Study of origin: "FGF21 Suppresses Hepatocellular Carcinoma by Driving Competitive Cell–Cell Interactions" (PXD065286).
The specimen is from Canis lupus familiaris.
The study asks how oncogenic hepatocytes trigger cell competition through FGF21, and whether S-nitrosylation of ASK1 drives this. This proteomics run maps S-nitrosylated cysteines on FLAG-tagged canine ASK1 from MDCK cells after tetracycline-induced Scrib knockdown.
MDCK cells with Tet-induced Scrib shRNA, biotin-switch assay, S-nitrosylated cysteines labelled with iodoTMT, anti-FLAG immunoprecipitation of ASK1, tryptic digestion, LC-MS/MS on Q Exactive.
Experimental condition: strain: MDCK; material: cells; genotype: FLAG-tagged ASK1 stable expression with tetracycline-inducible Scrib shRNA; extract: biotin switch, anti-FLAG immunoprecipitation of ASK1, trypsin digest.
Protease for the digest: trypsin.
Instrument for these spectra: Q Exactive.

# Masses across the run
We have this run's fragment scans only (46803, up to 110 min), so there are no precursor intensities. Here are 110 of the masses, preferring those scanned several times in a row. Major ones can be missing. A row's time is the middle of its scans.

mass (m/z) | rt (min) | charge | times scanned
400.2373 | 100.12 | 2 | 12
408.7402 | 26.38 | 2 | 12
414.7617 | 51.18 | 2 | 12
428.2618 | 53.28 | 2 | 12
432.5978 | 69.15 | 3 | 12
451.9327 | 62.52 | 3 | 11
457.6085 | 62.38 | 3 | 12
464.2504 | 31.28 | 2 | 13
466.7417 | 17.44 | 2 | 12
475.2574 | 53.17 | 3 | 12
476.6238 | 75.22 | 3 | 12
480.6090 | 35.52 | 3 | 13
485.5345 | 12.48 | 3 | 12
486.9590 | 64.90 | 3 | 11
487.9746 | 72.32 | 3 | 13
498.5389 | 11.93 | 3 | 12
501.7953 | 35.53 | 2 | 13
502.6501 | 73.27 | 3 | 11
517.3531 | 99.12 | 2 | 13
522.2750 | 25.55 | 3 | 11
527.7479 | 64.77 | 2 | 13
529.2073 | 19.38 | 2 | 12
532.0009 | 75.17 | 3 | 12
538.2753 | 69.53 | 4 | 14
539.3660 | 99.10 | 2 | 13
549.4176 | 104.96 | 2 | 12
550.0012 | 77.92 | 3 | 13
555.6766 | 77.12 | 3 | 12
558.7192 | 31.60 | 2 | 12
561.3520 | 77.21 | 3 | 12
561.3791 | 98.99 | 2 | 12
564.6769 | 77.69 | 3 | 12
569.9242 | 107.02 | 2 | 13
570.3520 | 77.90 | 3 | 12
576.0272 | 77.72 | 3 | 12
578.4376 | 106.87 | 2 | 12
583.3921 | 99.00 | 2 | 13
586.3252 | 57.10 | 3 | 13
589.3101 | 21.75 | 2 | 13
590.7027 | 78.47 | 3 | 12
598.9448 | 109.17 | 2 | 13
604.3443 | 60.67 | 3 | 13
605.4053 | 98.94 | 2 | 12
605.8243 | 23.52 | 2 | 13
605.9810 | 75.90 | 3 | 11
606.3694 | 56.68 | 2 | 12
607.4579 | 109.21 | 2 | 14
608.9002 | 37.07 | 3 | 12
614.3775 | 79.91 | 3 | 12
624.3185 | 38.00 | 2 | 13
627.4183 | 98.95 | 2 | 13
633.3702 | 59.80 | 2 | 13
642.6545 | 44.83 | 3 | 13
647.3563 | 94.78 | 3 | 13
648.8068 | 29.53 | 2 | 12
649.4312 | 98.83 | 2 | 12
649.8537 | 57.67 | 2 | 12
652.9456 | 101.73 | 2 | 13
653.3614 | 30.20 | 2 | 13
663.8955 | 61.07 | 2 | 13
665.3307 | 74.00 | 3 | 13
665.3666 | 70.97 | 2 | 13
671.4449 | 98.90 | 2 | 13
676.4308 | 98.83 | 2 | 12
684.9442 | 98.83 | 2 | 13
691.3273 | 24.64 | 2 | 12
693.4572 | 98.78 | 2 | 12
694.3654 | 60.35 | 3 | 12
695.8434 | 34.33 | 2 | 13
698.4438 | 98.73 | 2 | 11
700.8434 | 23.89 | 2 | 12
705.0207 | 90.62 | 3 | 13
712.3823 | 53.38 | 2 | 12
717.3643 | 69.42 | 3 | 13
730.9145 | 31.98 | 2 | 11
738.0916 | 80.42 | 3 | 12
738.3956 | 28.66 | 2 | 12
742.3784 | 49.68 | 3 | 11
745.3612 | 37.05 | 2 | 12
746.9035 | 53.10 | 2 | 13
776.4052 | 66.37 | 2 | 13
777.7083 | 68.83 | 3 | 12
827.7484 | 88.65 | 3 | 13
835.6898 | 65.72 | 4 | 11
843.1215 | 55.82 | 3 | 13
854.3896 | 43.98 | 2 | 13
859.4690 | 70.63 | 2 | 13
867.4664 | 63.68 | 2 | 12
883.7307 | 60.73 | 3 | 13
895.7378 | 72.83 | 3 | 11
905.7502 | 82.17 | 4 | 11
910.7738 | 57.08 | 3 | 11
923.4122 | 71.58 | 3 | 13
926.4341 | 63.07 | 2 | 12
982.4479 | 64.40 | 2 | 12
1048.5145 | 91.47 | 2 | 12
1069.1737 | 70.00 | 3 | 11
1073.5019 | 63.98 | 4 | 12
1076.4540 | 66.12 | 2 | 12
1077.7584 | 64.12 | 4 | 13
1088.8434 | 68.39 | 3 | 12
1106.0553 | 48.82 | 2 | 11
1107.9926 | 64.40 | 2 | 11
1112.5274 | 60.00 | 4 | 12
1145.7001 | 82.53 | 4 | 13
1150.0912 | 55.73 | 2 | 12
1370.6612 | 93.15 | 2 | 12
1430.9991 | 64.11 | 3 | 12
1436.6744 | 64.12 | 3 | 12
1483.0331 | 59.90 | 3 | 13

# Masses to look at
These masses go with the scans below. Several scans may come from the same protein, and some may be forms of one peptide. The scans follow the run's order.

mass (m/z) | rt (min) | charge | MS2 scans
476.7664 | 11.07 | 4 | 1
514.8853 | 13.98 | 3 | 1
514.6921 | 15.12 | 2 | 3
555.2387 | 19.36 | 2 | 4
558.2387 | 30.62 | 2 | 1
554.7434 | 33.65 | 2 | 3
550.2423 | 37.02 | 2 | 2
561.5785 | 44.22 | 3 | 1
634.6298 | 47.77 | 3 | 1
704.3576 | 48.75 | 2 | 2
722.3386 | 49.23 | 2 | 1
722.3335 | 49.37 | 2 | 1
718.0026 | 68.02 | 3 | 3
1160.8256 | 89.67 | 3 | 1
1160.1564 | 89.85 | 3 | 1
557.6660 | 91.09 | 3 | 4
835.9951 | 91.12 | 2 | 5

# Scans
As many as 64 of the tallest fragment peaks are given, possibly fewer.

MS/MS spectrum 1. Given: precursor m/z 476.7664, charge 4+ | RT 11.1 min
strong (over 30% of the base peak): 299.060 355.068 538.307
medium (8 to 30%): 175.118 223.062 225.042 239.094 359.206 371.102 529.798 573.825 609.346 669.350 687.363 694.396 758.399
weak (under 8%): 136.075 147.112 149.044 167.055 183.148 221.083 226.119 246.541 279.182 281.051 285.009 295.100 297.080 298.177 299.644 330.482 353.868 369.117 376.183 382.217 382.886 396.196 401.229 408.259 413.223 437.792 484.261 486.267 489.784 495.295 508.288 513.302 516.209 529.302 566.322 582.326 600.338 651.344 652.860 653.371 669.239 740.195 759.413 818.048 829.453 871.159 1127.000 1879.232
Assigned peaks: y1+ +R = 175.118, y3+ +TH = 413.223, y4+ +A = 484.261, y6+ +PI = 694.396, y8++ +QR = 489.784, y9++ +P = 538.307, y9+++ = 359.206, y10++ +A = 573.825, y10+++ = 382.886, y11++ +A = 609.346, y12++ +S = 652.860, b5+ = 513.302, b6+ +S = 600.338, b7+ +S = 687.363, b8+ +A = 758.399, y3-NH3+ = 396.196, y9-H2O++ = 529.302, y9-NH3++ = 529.798, b4-H2O+ = 408.259, b5-H2O+ = 495.295, b6-H2O+ = 582.326, b7-H2O+ = 669.350, int. PQ = 226.119, int. PLS = 298.177, int. PQR = 382.217
Possible peptides:
* KPLSSSSAAPQRPIATHR: firm, 99%

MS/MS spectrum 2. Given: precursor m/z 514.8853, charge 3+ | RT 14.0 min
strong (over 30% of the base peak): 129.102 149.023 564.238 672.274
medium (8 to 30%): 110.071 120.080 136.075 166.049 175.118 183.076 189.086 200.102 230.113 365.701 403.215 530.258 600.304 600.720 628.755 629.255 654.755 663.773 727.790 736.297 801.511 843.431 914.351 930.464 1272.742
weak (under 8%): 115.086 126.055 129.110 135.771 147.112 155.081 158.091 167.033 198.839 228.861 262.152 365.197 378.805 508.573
Assigned peaks: y1+ +R = 175.118, y2+ +S = 262.152, y7+ = 914.351, y9++ +GR = 564.238, y10++ +E = 628.755, y11++ +S = 672.274, y12++ +Q = 736.297, b2+ +AQ = 200.102, y1-NH3+ = 158.091, y11-NH3++ = 663.773, y12-NH3++ = 727.790, b2-NH3+ = 183.076, immonium Y = 136.075, y10++ 13C = 629.255
Possible peptides:
* AQSEGRPC[+45.9877]EYNSR: good, 90%

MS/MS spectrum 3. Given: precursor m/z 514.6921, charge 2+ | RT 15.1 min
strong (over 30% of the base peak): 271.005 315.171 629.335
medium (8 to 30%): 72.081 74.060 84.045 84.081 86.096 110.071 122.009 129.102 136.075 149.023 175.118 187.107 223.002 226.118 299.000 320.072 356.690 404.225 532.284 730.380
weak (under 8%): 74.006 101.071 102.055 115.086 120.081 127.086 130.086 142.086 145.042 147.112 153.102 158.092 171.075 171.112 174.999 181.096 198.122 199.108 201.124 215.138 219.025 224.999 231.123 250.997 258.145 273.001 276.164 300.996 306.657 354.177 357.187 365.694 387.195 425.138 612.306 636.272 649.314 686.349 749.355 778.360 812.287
Assigned peaks: y1+ +R = 175.118, y2+ +T = 276.164, y3+ +Q = 404.225, y4+ +Q = 532.284, y5+ +P = 629.335, y5++ = 315.171, y6+ +T = 730.380, y6++ = 365.694, b2+ +C[+45.9877]C[+45.9877] = 299.000, y1-NH3+ = 158.092, y3-NH3+ = 387.195, y5-NH3+ = 612.306, y5-NH3++ = 306.657, y6-H2O++ = 356.690, a1+ = 122.009, a2+ = 271.005, int. TP-CO = 171.112, int. TP-H2O = 181.096, int. PQ-CO = 198.122, int. TP = 199.108, int. PQ = 226.118, int. PQQ = 354.177, immonium T = 74.060, immonium Q-NH3 = 84.045, immonium Q = 101.071
Possible peptides:
* C[+45.9877]C[+45.9877]TPQQTR: good, 90%

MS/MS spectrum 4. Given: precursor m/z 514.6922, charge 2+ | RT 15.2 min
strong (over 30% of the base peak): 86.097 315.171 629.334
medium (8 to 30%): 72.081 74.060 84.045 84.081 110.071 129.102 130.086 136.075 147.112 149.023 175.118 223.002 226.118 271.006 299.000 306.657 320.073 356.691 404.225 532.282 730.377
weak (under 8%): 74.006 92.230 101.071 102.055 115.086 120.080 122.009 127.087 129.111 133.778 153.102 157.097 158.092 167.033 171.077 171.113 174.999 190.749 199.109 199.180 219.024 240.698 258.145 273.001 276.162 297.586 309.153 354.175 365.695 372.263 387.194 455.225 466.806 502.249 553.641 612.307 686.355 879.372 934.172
The same precursor as scan 3 and at about the same time. The peaks in common include that scan's y1+, y2+, y3+, y4+, y5+, y5++, y6+ and y6++.
Assigned peaks: y1+ +R = 175.118, y2+ +T = 276.162, y3+ +Q = 404.225, y4+ +Q = 532.282, y5+ +P = 629.334, y5++ = 315.171, y6+ +T = 730.377, y6++ = 365.695, y7+ +C[+45.9877] = 879.372, b2+ +C[+45.9877]C[+45.9877] = 299.000, y1-NH3+ = 158.092, y3-NH3+ = 387.194, y5-NH3+ = 612.307, y5-NH3++ = 306.657, y6-H2O++ = 356.691, a1+ = 122.009, a2+ = 271.006, int. TP-CO = 171.113, int. TP = 199.109, int. PQ = 226.118, int. PQQ = 354.175, int. TPQQ = 455.225, immonium T = 74.060, immonium Q-NH3 = 84.045, immonium Q = 101.071
Possible peptides:
* C[+45.9877]C[+45.9877]TPQQTR: good, 90%

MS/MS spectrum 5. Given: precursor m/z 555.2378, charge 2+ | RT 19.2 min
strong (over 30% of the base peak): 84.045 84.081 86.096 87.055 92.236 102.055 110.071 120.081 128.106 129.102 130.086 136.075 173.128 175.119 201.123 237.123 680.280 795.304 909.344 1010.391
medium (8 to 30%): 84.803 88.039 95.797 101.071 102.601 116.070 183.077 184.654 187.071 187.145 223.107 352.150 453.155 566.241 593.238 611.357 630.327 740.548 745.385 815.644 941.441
Assigned peaks: y1+ +R = 175.119, y3+ +EC[+45.9877] = 453.155, y4+ +L = 566.241, y5+ +N = 680.280, y6+ +D = 795.304, y7+ +N = 909.344, y8+ +T = 1010.391, b2+ +VT = 201.123, a2+ = 173.128, immonium E-H2O = 84.045, immonium L/I = 86.096, immonium N = 87.055, immonium D = 88.039, immonium E = 102.055
Possible peptides:
* VTNDNLEC[+45.9877]R: good, 90%

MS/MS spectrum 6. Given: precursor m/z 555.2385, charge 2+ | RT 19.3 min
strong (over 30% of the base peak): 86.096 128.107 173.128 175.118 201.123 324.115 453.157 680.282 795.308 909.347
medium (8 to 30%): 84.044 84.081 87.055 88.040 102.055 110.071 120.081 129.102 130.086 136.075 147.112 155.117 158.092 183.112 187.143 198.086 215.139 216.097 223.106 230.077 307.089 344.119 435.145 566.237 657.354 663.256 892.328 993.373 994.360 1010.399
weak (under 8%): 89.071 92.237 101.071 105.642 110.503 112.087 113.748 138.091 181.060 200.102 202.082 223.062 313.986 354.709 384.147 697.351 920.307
The same precursor as scan 5 and at about the same time. Recurring here: scan 5's b2+, y1+, y3+, y4+, y5+, y6+, y7+ and y8+.
Assigned peaks: y1+ +R = 175.118, y2+ +C[+45.9877] = 324.115, y3+ +E = 453.157, y4+ +L = 566.237, y5+ +N = 680.282, y6+ +D = 795.308, y7+ +N = 909.347, y8+ +T = 1010.399, b2+ +VT = 201.123, y1-NH3+ = 158.092, y2-NH3+ = 307.089, y3-H2O+ = 435.145, y5-NH3+ = 663.256, y7-NH3+ = 892.328, y8-NH3+ = 993.373, b2-H2O+ = 183.112, a2+ = 173.128, int. TN-H2O = 198.086, int. ND-CO = 202.082, int. TN = 216.097, int. ND = 230.077, int. NDN = 344.119, immonium E-H2O = 84.044, immonium L/I = 86.096, immonium N = 87.055, immonium D = 88.040, immonium E = 102.055, immonium R-NH3 = 112.087
Possible peptides:
* VTNDNLEC[+45.9877]R: good, 90%

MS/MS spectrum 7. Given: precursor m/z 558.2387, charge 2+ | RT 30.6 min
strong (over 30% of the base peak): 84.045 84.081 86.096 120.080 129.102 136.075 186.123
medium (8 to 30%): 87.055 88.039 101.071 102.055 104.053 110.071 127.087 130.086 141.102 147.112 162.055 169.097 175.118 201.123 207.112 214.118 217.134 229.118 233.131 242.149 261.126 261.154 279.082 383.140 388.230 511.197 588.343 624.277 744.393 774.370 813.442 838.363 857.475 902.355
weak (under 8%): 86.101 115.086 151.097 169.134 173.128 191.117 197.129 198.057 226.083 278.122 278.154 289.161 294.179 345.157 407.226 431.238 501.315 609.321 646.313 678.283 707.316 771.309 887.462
Assigned peaks: y1+ +K = 147.112, y3+ +SC[+45.9877] = 383.140, y4+ +Q = 511.197, y5+ +I = 624.277, y6+ +M[+15.9949] = 771.309, y7+ +M = 902.355, b2+ +NV = 214.118, b3+ +M = 345.157, y1-H2O+ = 129.102, y1-NH3+ = 130.086, y2-NH3+ = 279.082, y6-CH4SO+ = 707.316, a1+ = 87.055, a2+ = 186.123, immonium Q-NH3 = 84.045, immonium K-NH3 = 84.081, immonium L/I = 86.096, immonium Q = 101.071, immonium M = 104.053
Possible peptides:
* NVMM[+15.9949]IQSC[+45.9877]K: good, 90%

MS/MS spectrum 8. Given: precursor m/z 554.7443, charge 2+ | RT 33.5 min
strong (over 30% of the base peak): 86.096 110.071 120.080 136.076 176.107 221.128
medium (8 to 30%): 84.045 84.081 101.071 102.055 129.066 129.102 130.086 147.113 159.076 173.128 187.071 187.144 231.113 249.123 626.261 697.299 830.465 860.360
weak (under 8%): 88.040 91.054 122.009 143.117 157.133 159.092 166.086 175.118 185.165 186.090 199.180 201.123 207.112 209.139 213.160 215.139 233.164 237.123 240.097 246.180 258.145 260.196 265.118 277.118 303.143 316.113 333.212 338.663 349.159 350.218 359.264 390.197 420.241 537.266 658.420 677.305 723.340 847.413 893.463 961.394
Assigned peaks: y1+ +K = 147.113, y2+ +V = 246.180, y3+ +S = 333.212, y4+ +S = 420.241, y6+ +GC[+45.9877] = 626.261, y7+ +A = 697.299, y8+ +Y = 860.360, b2+ +FT = 249.123, y1-H2O+ = 129.102, y1-NH3+ = 130.086, b2-H2O+ = 231.113, a2+ = 221.128, int. AG-CO = 101.071, int. AG = 129.066, int. TY-CO = 237.123, int. TY = 265.118, immonium K-NH3 = 84.081, immonium F = 120.080, immonium Y = 136.076
Possible peptides:
* FTYAGC[+45.9877]SSVK: good, 90%

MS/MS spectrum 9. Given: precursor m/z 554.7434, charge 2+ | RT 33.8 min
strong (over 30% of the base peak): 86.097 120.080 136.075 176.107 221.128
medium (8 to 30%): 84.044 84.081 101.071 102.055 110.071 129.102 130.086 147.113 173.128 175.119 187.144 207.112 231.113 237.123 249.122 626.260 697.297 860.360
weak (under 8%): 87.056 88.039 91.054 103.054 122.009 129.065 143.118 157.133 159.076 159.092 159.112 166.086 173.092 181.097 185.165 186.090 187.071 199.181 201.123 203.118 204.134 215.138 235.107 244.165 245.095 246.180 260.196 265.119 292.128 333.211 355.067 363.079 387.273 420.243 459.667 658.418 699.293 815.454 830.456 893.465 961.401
Same precursor as scan 8 and at about the same time. Shared peaks include scan 8's b2+, y1+, y2+, y3+, y4+, y6+, y7+ and y8+.
Assigned peaks: y1+ +K = 147.113, y2+ +V = 246.180, y3+ +S = 333.211, y4+ +S = 420.243, y6+ +GC[+45.9877] = 626.260, y7+ +A = 697.297, y8+ +Y = 860.360, y9+ +T = 961.401, b2+ +FT = 249.122, y1-H2O+ = 129.102, y1-NH3+ = 130.086, b2-H2O+ = 231.113, a2+ = 221.128, int. AG-CO = 101.071, int. AG = 129.065, int. YA-CO = 207.112, int. YA = 235.107, int. TY-CO = 237.123, int. TY = 265.119, int. YAG = 292.128, immonium K-NH3 = 84.081, immonium F = 120.080, immonium Y = 136.075
Possible peptides:
* FTYAGC[+45.9877]SSVK: good, 90%

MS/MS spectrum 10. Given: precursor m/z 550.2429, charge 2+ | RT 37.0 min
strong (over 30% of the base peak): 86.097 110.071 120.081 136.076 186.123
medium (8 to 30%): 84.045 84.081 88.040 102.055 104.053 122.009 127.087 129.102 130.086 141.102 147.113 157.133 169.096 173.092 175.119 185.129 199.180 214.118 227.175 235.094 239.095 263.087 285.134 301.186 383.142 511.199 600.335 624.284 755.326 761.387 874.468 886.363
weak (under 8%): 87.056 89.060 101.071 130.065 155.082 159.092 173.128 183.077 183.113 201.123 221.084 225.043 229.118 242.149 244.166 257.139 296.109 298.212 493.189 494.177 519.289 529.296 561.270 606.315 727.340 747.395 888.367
Against scan 7, this peptide measures about 15.99 Da lighter. Shared peaks include that scan's b2+, y1+, y3+, y4+ and y5+. Shifted by that mass: that scan's y6+ to 755.326, y7+ to 886.363.
Assigned peaks: y1+ +K = 147.113, y2+ +C[+45.9877] = 296.109, y3+ +S = 383.142, y4+ +Q = 511.199, y5+ +I = 624.284, y6+ +M = 755.326, y7+ +M = 886.363, b2+ +NV = 214.118, y1-H2O+ = 129.102, y1-NH3+ = 130.086, y4-H2O+ = 493.189, y4-NH3+ = 494.177, a1+ = 87.056, a2+ = 186.123, immonium Q-NH3 = 84.045, immonium K-NH3 = 84.081, immonium L/I = 86.097, immonium Q = 101.071, immonium M = 104.053
Possible peptides:
* NVMMIQSC[+45.9877]K: good, 90%

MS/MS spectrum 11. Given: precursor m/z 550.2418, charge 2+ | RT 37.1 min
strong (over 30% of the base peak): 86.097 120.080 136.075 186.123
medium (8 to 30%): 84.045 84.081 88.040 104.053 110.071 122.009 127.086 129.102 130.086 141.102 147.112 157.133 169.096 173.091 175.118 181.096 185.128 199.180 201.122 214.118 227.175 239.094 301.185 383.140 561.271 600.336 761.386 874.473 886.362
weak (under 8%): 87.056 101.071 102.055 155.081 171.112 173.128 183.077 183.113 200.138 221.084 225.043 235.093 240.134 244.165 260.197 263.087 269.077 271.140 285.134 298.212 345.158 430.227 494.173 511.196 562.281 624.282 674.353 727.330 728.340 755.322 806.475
Same precursor as scan 10 and at about the same time. The peaks in common include scan 10's b2+, y1+, y3+, y4+, y5+, y6+ and y7+.
Assigned peaks: y1+ +K = 147.112, y3+ +SC[+45.9877] = 383.140, y4+ +Q = 511.196, y5+ +I = 624.282, y6+ +M = 755.322, y7+ +M = 886.362, b2+ +NV = 214.118, b3+ +M = 345.158, y1-H2O+ = 129.102, y1-NH3+ = 130.086, y4-NH3+ = 494.173, a1+ = 87.056, a2+ = 186.123, immonium Q-NH3 = 84.045, immonium K-NH3 = 84.081, immonium L/I = 86.097, immonium Q = 101.071, immonium M = 104.053
Possible peptides:
* NVMMIQSC[+45.9877]K: good, 90%

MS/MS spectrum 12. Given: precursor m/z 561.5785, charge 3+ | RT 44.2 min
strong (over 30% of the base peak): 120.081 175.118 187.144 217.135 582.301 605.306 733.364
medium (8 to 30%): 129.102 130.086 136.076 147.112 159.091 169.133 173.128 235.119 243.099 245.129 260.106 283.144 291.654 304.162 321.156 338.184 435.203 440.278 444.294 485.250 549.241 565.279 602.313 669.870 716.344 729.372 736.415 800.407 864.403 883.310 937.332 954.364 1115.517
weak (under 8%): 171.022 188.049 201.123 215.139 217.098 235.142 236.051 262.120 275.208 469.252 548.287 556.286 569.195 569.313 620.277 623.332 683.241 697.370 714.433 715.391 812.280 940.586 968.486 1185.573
Assigned peaks: y1+ +R = 175.118, y2+ +Y = 338.184, y3+ +F = 485.250, y4+ +P = 582.301, y4++ = 291.654, y5+ +F = 729.372, y6+ +A = 800.407, y10+ = 1185.573, b5+ = 569.195, b6+ +N = 683.241, b7+ +E = 812.280, b8+ +A = 883.310, b9+ +A = 954.364, y2-NH3+ = 321.156, y4-NH3+ = 565.279, y4-NH3++ = 283.144, b9-NH3+ = 937.332, a2+ = 236.051, int. FP-CO = 217.135, int. PH = 235.119, int. FP = 245.129, int. PHANE = 549.241, int. PHANEA = 620.277, immonium F = 120.081, immonium Y = 136.076
Possible peptides:
* NC[+45.9877]PHANEAAFPFYR: good, 90%

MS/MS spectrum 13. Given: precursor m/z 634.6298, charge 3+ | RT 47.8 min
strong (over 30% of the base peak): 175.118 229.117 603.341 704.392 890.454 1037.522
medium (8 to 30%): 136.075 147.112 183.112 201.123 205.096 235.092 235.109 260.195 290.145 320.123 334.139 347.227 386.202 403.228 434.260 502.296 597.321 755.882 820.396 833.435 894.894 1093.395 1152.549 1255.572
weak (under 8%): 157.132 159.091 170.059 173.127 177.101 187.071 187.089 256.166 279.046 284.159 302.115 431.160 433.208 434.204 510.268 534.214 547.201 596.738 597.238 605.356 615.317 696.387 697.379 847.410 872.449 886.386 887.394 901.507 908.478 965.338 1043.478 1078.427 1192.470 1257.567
Assigned peaks: y1+ +K = 147.112, y2+ +L = 260.195, y3+ +S = 347.227, y4+ +S = 434.260, y5+ +Y = 597.321, y6+ +V = 696.387, y11+ = 1255.572, y13++ +VR = 755.882, y14++ +E = 820.396, y15++ +C[+45.9877] = 894.894, b9+ = 1078.427, y15-NH3++ = 886.386, a2+ = 235.092, int. C[+45.9877]EVR = 534.214, immonium Y = 136.075
Possible peptides:
* IC[+45.9877]EVRPC[+45.9877]GQQVYSSLK: good, 90%
Likely interfering peptide: LDFGETTVLDR/2 at m/z 633.32, with y1+ = 175.118, b2+ = 229.117, y2+ = 290.145, y3+ = 403.228, b4+ = 433.208, y4+ = 502.296, y5+ = 603.341, y6+ = 704.392, y7+ = 833.435, y8+ = 890.454, y9+ = 1037.522, y10+ = 1152.549

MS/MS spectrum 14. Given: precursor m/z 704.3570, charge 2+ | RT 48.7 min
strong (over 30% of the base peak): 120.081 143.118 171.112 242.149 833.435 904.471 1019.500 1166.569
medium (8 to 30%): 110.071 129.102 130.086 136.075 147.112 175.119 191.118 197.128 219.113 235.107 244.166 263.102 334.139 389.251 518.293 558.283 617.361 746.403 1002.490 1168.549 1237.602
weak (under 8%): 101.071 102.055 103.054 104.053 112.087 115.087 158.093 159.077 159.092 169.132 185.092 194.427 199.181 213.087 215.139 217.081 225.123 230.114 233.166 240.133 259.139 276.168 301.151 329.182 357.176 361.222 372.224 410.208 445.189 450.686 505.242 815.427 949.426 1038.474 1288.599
Assigned peaks: y1+ +R = 175.119, y2+ +T = 276.168, y3+ +L = 389.251, y4+ +E = 518.293, y5+ +V = 617.361, y6+ +E = 746.403, y7+ +S = 833.435, y8+ +A = 904.471, y9+ +D = 1019.500, y10+ +F = 1166.569, y11+ +A = 1237.602, b2+ +GL = 171.112, b3+ +A = 242.149, y1-NH3+ = 158.093, y2-NH3+ = 259.139, y3-NH3+ = 372.224, y7-H2O+ = 815.427, a2+ = 143.118, int. AS = 159.077, int. AF-CO = 191.118, int. LT-H2O = 197.128, int. LT = 215.139, int. SE = 217.081, int. AF = 219.113, int. FD-CO = 235.107, int. FD = 263.102, int. AFD = 334.139, int. SEVE = 445.189, immonium E = 102.055, immonium R-NH3 = 112.087, immonium F = 120.081
Possible peptides:
* GLAFDASEVELTR: firm, 99%

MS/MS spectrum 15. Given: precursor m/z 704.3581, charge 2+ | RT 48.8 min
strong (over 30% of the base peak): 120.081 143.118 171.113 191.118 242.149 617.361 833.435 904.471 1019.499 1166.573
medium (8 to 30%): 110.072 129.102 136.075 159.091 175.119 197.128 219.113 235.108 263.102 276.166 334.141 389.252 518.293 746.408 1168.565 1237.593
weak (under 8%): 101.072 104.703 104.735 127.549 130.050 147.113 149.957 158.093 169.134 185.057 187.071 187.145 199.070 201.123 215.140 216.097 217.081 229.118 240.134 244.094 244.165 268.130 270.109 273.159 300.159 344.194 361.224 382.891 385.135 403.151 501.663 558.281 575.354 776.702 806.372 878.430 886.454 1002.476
Same precursor as scan 14 and at about the same time. Recurring here: that scan's y4+, y5+, y6+, y7+, y8+, y9+, y10+ and y11+.
Assigned peaks: y1+ +R = 175.119, y2+ +T = 276.166, y3+ +L = 389.252, y4+ +E = 518.293, y5+ +V = 617.361, y6+ +E = 746.408, y7+ +S = 833.435, y8+ +A = 904.471, y9+ +D = 1019.499, y10+ +F = 1166.573, y11+ +A = 1237.593, b2+ +GL = 171.113, b3+ +A = 242.149, y1-NH3+ = 158.093, y8-H2O+ = 886.454, y9-NH3+ = 1002.476, a2+ = 143.118, int. DA = 187.071, int. LT-CO = 187.145, int. AF-CO = 191.118, int. LT-H2O = 197.128, int. SE-H2O = 199.070, int. EV-CO = 201.123, int. LT = 215.140, int. SE = 217.081, int. AF = 219.113, int. EV = 229.118, int. FD-CO = 235.108, int. FD = 263.102, int. AFD = 334.141, immonium F = 120.081
Possible peptides:
* GLAFDASEVELTR: firm, 99%

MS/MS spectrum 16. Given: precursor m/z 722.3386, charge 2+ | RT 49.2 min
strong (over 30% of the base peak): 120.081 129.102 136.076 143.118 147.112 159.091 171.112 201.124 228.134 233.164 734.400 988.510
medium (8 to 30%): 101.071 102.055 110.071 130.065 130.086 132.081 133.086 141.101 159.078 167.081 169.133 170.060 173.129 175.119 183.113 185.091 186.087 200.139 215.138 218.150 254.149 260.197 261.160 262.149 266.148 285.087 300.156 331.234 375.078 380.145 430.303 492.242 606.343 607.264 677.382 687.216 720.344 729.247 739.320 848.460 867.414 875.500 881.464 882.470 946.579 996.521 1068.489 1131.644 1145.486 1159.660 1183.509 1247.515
Assigned peaks: y1+ +K = 147.112, y2+ +L = 260.197, y3+ +A = 331.234, y6+ +SST = 606.343, y7+ +A = 677.382, y8+ +G = 734.400, y9+ +F = 881.464, b2+ +GL = 171.112, b3+ +E = 300.156, y1-H2O+ = 129.102, y1-NH3+ = 130.086, a2+ = 143.118, immonium E = 102.055, immonium F = 120.081
Possible peptides:
* GLEC[+45.9877]NFGASSTALK: good, 90%

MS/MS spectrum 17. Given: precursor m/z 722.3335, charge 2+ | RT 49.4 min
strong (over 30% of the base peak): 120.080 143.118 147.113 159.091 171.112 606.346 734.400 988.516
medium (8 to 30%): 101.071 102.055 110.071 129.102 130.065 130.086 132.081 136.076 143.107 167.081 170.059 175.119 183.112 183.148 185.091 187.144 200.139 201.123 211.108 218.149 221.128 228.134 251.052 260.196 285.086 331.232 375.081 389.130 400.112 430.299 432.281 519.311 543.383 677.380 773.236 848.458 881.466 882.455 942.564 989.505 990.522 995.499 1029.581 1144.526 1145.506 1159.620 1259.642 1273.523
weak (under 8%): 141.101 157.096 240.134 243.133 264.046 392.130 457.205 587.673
Same precursor as scan 16 and at about the same time. The peaks in common include scan 16's b2+, y1+, y2+, y3+, y6+, y7+, y8+ and y9+.
Assigned peaks: y1+ +K = 147.113, y2+ +L = 260.196, y3+ +A = 331.232, y4+ +T = 432.281, y5+ +S = 519.311, y6+ +S = 606.346, y7+ +A = 677.380, y8+ +G = 734.400, y9+ +F = 881.466, y10+ +N = 995.499, b2+ +GL = 171.112, y1-H2O+ = 129.102, y1-NH3+ = 130.086, a2+ = 143.118, int. LE = 243.133, int. C[+45.9877]N = 264.046, int. LEC[+45.9877] = 392.130, immonium E = 102.055, immonium F = 120.080
Possible peptides:
* GLEC[+45.9877]NFGASSTALK: good, 90%

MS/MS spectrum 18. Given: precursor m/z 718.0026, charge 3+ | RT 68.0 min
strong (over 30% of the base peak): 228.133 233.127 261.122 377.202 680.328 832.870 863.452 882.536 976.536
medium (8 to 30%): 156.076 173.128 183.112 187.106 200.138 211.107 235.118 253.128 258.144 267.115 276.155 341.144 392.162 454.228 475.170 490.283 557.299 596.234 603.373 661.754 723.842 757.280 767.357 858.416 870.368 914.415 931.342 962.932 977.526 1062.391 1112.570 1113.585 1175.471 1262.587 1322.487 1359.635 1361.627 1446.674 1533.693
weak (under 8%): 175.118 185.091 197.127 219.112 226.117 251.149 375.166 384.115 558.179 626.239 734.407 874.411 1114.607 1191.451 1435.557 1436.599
Assigned peaks: y2+ +EK = 276.155, y3+ +T = 377.202, y4+ +L = 490.283, y5+ +I = 603.373, y6+ +M = 734.407, y7+ +E = 863.452, y8+ +I = 976.536, y9+ +H = 1113.585, y9++ = 557.299, y10+ +C[+45.9877] = 1262.587, y11+ +P = 1359.635, y11++ = 680.328, y12+ +S = 1446.674, y12++ = 723.842, y13+ +S = 1533.693, y13++ = 767.357, y14++ +M = 832.870, y15++ +Y = 914.415, y16++ +P = 962.932, b2+ +IN = 228.133, y2-H2O+ = 258.144, b2-NH3+ = 211.107, a2+ = 200.138, int. SP = 185.091, int. PY-CO = 233.127, int. HI = 251.149, int. PY = 261.122, int. NPY = 375.166, int. PC[+45.9877]H = 384.115, int. PYM = 392.162, int. PC[+45.9877]HIE = 626.239, int. PC[+45.9877]HIEM = 757.280
Possible peptides:
* INPYMSSPC[+45.9877]HIEMILTEK: good, 90%

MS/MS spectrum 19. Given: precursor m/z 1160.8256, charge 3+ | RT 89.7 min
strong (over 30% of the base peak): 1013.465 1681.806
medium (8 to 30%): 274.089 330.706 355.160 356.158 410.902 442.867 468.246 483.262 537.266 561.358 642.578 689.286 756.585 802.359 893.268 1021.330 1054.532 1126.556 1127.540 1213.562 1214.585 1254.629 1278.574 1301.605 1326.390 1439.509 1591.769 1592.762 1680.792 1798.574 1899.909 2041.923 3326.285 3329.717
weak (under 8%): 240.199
Assigned peaks: y4+ = 483.262, y6+ +GC[+45.9877] = 689.286, y7+ +L = 802.359, y9+ +PN = 1013.465, y10+ +L = 1126.556, y11+ +S = 1213.562, y15+ = 1680.792, b7+ = 893.268, b9+ +GA = 1021.330, b12+ +VGC[+45.9877] = 1326.390, b13+ +I = 1439.509, int. PQE = 355.160, y15+ 13C = 1681.806
Possible peptides:
* HQC[+45.9877]TC[+45.9877]IDGAVGC[+45.9877]IPLC[+45.9877]PQELSLPNLGC[+45.9877]PNPR with an M+2 precursor: good, 90%

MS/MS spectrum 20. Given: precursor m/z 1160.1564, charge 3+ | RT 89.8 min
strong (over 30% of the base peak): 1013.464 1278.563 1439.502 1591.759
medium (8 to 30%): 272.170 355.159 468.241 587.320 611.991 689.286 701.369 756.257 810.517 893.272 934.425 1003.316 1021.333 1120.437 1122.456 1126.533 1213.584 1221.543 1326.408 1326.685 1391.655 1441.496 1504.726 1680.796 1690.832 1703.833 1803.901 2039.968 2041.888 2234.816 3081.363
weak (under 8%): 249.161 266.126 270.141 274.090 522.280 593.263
Assigned peaks: y2+ +PR = 272.170, y6+ = 689.286, y9+ +PNL = 1013.464, y10+ +L = 1126.533, y11+ +S = 1213.584, y12+ +L = 1326.685, y15+ +PQE = 1680.796, y18+ +PLC[+45.9877] = 2039.968, b2+ +HQ = 266.126, b7+ = 893.272, b9+ +GA = 1021.333, b12+ +VGC[+45.9877] = 1326.408, b13+ +I = 1439.502, b9-H2O+ = 1003.316, int. PQE = 355.159, int. PQEL = 468.241
Possible peptides:
* HQC[+45.9877]TC[+45.9877]IDGAVGC[+45.9877]IPLC[+45.9877]PQELSLPNLGC[+45.9877]PNPR: good, 90%

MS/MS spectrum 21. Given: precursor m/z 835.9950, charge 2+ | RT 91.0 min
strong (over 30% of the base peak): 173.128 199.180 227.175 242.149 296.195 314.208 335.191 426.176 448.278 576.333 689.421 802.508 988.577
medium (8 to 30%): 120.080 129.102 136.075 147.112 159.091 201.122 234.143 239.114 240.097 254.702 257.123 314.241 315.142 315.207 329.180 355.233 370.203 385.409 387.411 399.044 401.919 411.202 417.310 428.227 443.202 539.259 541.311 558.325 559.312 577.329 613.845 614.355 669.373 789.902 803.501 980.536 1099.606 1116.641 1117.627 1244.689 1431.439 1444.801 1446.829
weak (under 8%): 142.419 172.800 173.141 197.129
Assigned peaks: y1+ +K = 147.112, y2+ +S = 234.143, y3+ +T = 335.191, y4+ +L = 448.278, y5+ +Q = 576.333, y6+ +I = 689.421, y7+ +L = 802.508, y8+ +W = 988.577, y9+ +Q = 1116.641, y10+ +Q = 1244.689, y12+ +SI = 1444.801, b2+ +LI = 227.175, b3+ +S = 314.208, y1-H2O+ = 129.102, y5-H2O+ = 558.325, y5-NH3+ = 559.312, y9-NH3+ = 1099.606, y10-H2O++ = 613.845, b3-H2O+ = 296.195, a2+ = 199.180, int. IS-CO = 173.128, int. IS = 201.122, int. IQ = 242.149, int. QQ = 257.123, int. QW = 315.142, int. SIQ = 329.180, int. LIQ = 355.233, int. QWL = 428.227, int. QQW = 443.202, int. QWLI = 541.311, immonium W = 159.091
Possible peptides:
* LISIQQWLIQLTSK: firm, 99%

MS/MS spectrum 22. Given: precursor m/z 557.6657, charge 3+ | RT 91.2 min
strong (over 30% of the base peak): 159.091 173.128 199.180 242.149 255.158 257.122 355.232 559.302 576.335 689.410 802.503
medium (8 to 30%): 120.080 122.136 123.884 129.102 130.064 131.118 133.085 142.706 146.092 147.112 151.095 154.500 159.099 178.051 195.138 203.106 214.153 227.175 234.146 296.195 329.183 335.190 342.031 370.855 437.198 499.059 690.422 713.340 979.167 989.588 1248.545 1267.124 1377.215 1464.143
Same neutral mass as scan 21, at another charge and at about the same time. The peaks in common include that scan's b2+, y1+, y2+, y3+, y5+, y6+ and y7+.
Assigned peaks: y1+ +K = 147.112, y2+ +S = 234.146, y3+ +T = 335.190, y5+ +QL = 576.335, y6+ +I = 689.410, y7+ +L = 802.503, b2+ +LI = 227.175, y1-H2O+ = 129.102, y5-NH3+ = 559.302, b3-H2O+ = 296.195, a2+ = 199.180, int. IQ-CO = 214.153, int. IQ = 242.149, int. QQ = 257.122, int. SIQ = 329.183, int. LIQ = 355.232, immonium W = 159.091
Possible peptides:
* LISIQQWLIQLTSK: firm, 99%

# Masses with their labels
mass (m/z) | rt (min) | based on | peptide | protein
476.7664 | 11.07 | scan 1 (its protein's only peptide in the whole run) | KPLSSSSAAPQRPIATHR | Microtubule-associated protein RP/EB family member 1 (A0A8C0QEA7) (rests on one peptide)
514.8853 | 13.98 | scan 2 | AQSEGRPC[+45.9877]EYNSR | CCN1
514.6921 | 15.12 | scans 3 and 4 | C[+45.9877]C[+45.9877]TPQQTR | CCN1
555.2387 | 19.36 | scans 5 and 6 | VTNDNLEC[+45.9877]R | CCN1
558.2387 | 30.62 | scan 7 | NVMM[+15.9949]IQSC[+45.9877]K | CCN1
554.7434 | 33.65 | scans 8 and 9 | FTYAGC[+45.9877]SSVK | CCN1
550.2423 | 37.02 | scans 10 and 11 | NVMMIQSC[+45.9877]K | CCN1
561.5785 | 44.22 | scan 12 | NC[+45.9877]PHANEAAFPFYR | CCN1
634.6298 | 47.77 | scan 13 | IC[+45.9877]EVRPC[+45.9877]GQQVYSSLK | CCN1
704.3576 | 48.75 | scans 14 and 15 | GLAFDASEVELTR | CCN1
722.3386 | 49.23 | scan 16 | GLEC[+45.9877]NFGASSTALK | CCN1
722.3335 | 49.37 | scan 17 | GLEC[+45.9877]NFGASSTALK | CCN1
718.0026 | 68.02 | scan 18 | INPYMSSPC[+45.9877]HIEMILTEK | Large ribosomal subunit protein uL22 (A0A8C0YXW1)
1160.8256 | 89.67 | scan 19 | HQC[+45.9877]TC[+45.9877]IDGAVGC[+45.9877]IPLC[+45.9877]PQELSLPNLGC[+45.9877]PNPR with an M+2 precursor | CCN1
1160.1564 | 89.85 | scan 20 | HQC[+45.9877]TC[+45.9877]IDGAVGC[+45.9877]IPLC[+45.9877]PQELSLPNLGC[+45.9877]PNPR | CCN1
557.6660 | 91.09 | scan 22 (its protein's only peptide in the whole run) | LISIQQWLIQLTSK | MT-ATP6 (rests on one peptide)
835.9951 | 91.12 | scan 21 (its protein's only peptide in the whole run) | LISIQQWLIQLTSK | MT-ATP6 (rests on one peptide)

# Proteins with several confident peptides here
- Scans 2, 3, 4, 5, 6, 7, 8, 9, 10, 11, 12, 13, 14, 15, 16, 17, 19 and 20: 10 peptides of CCN family member 1 (CCN1, A0A8C0NHR9). These scans cover residues 75-88, 93-105, 119-149, 182-194, 251-259, 266-281, 330-339, 354-361, 378-386 and 390-403 of its 413 residues.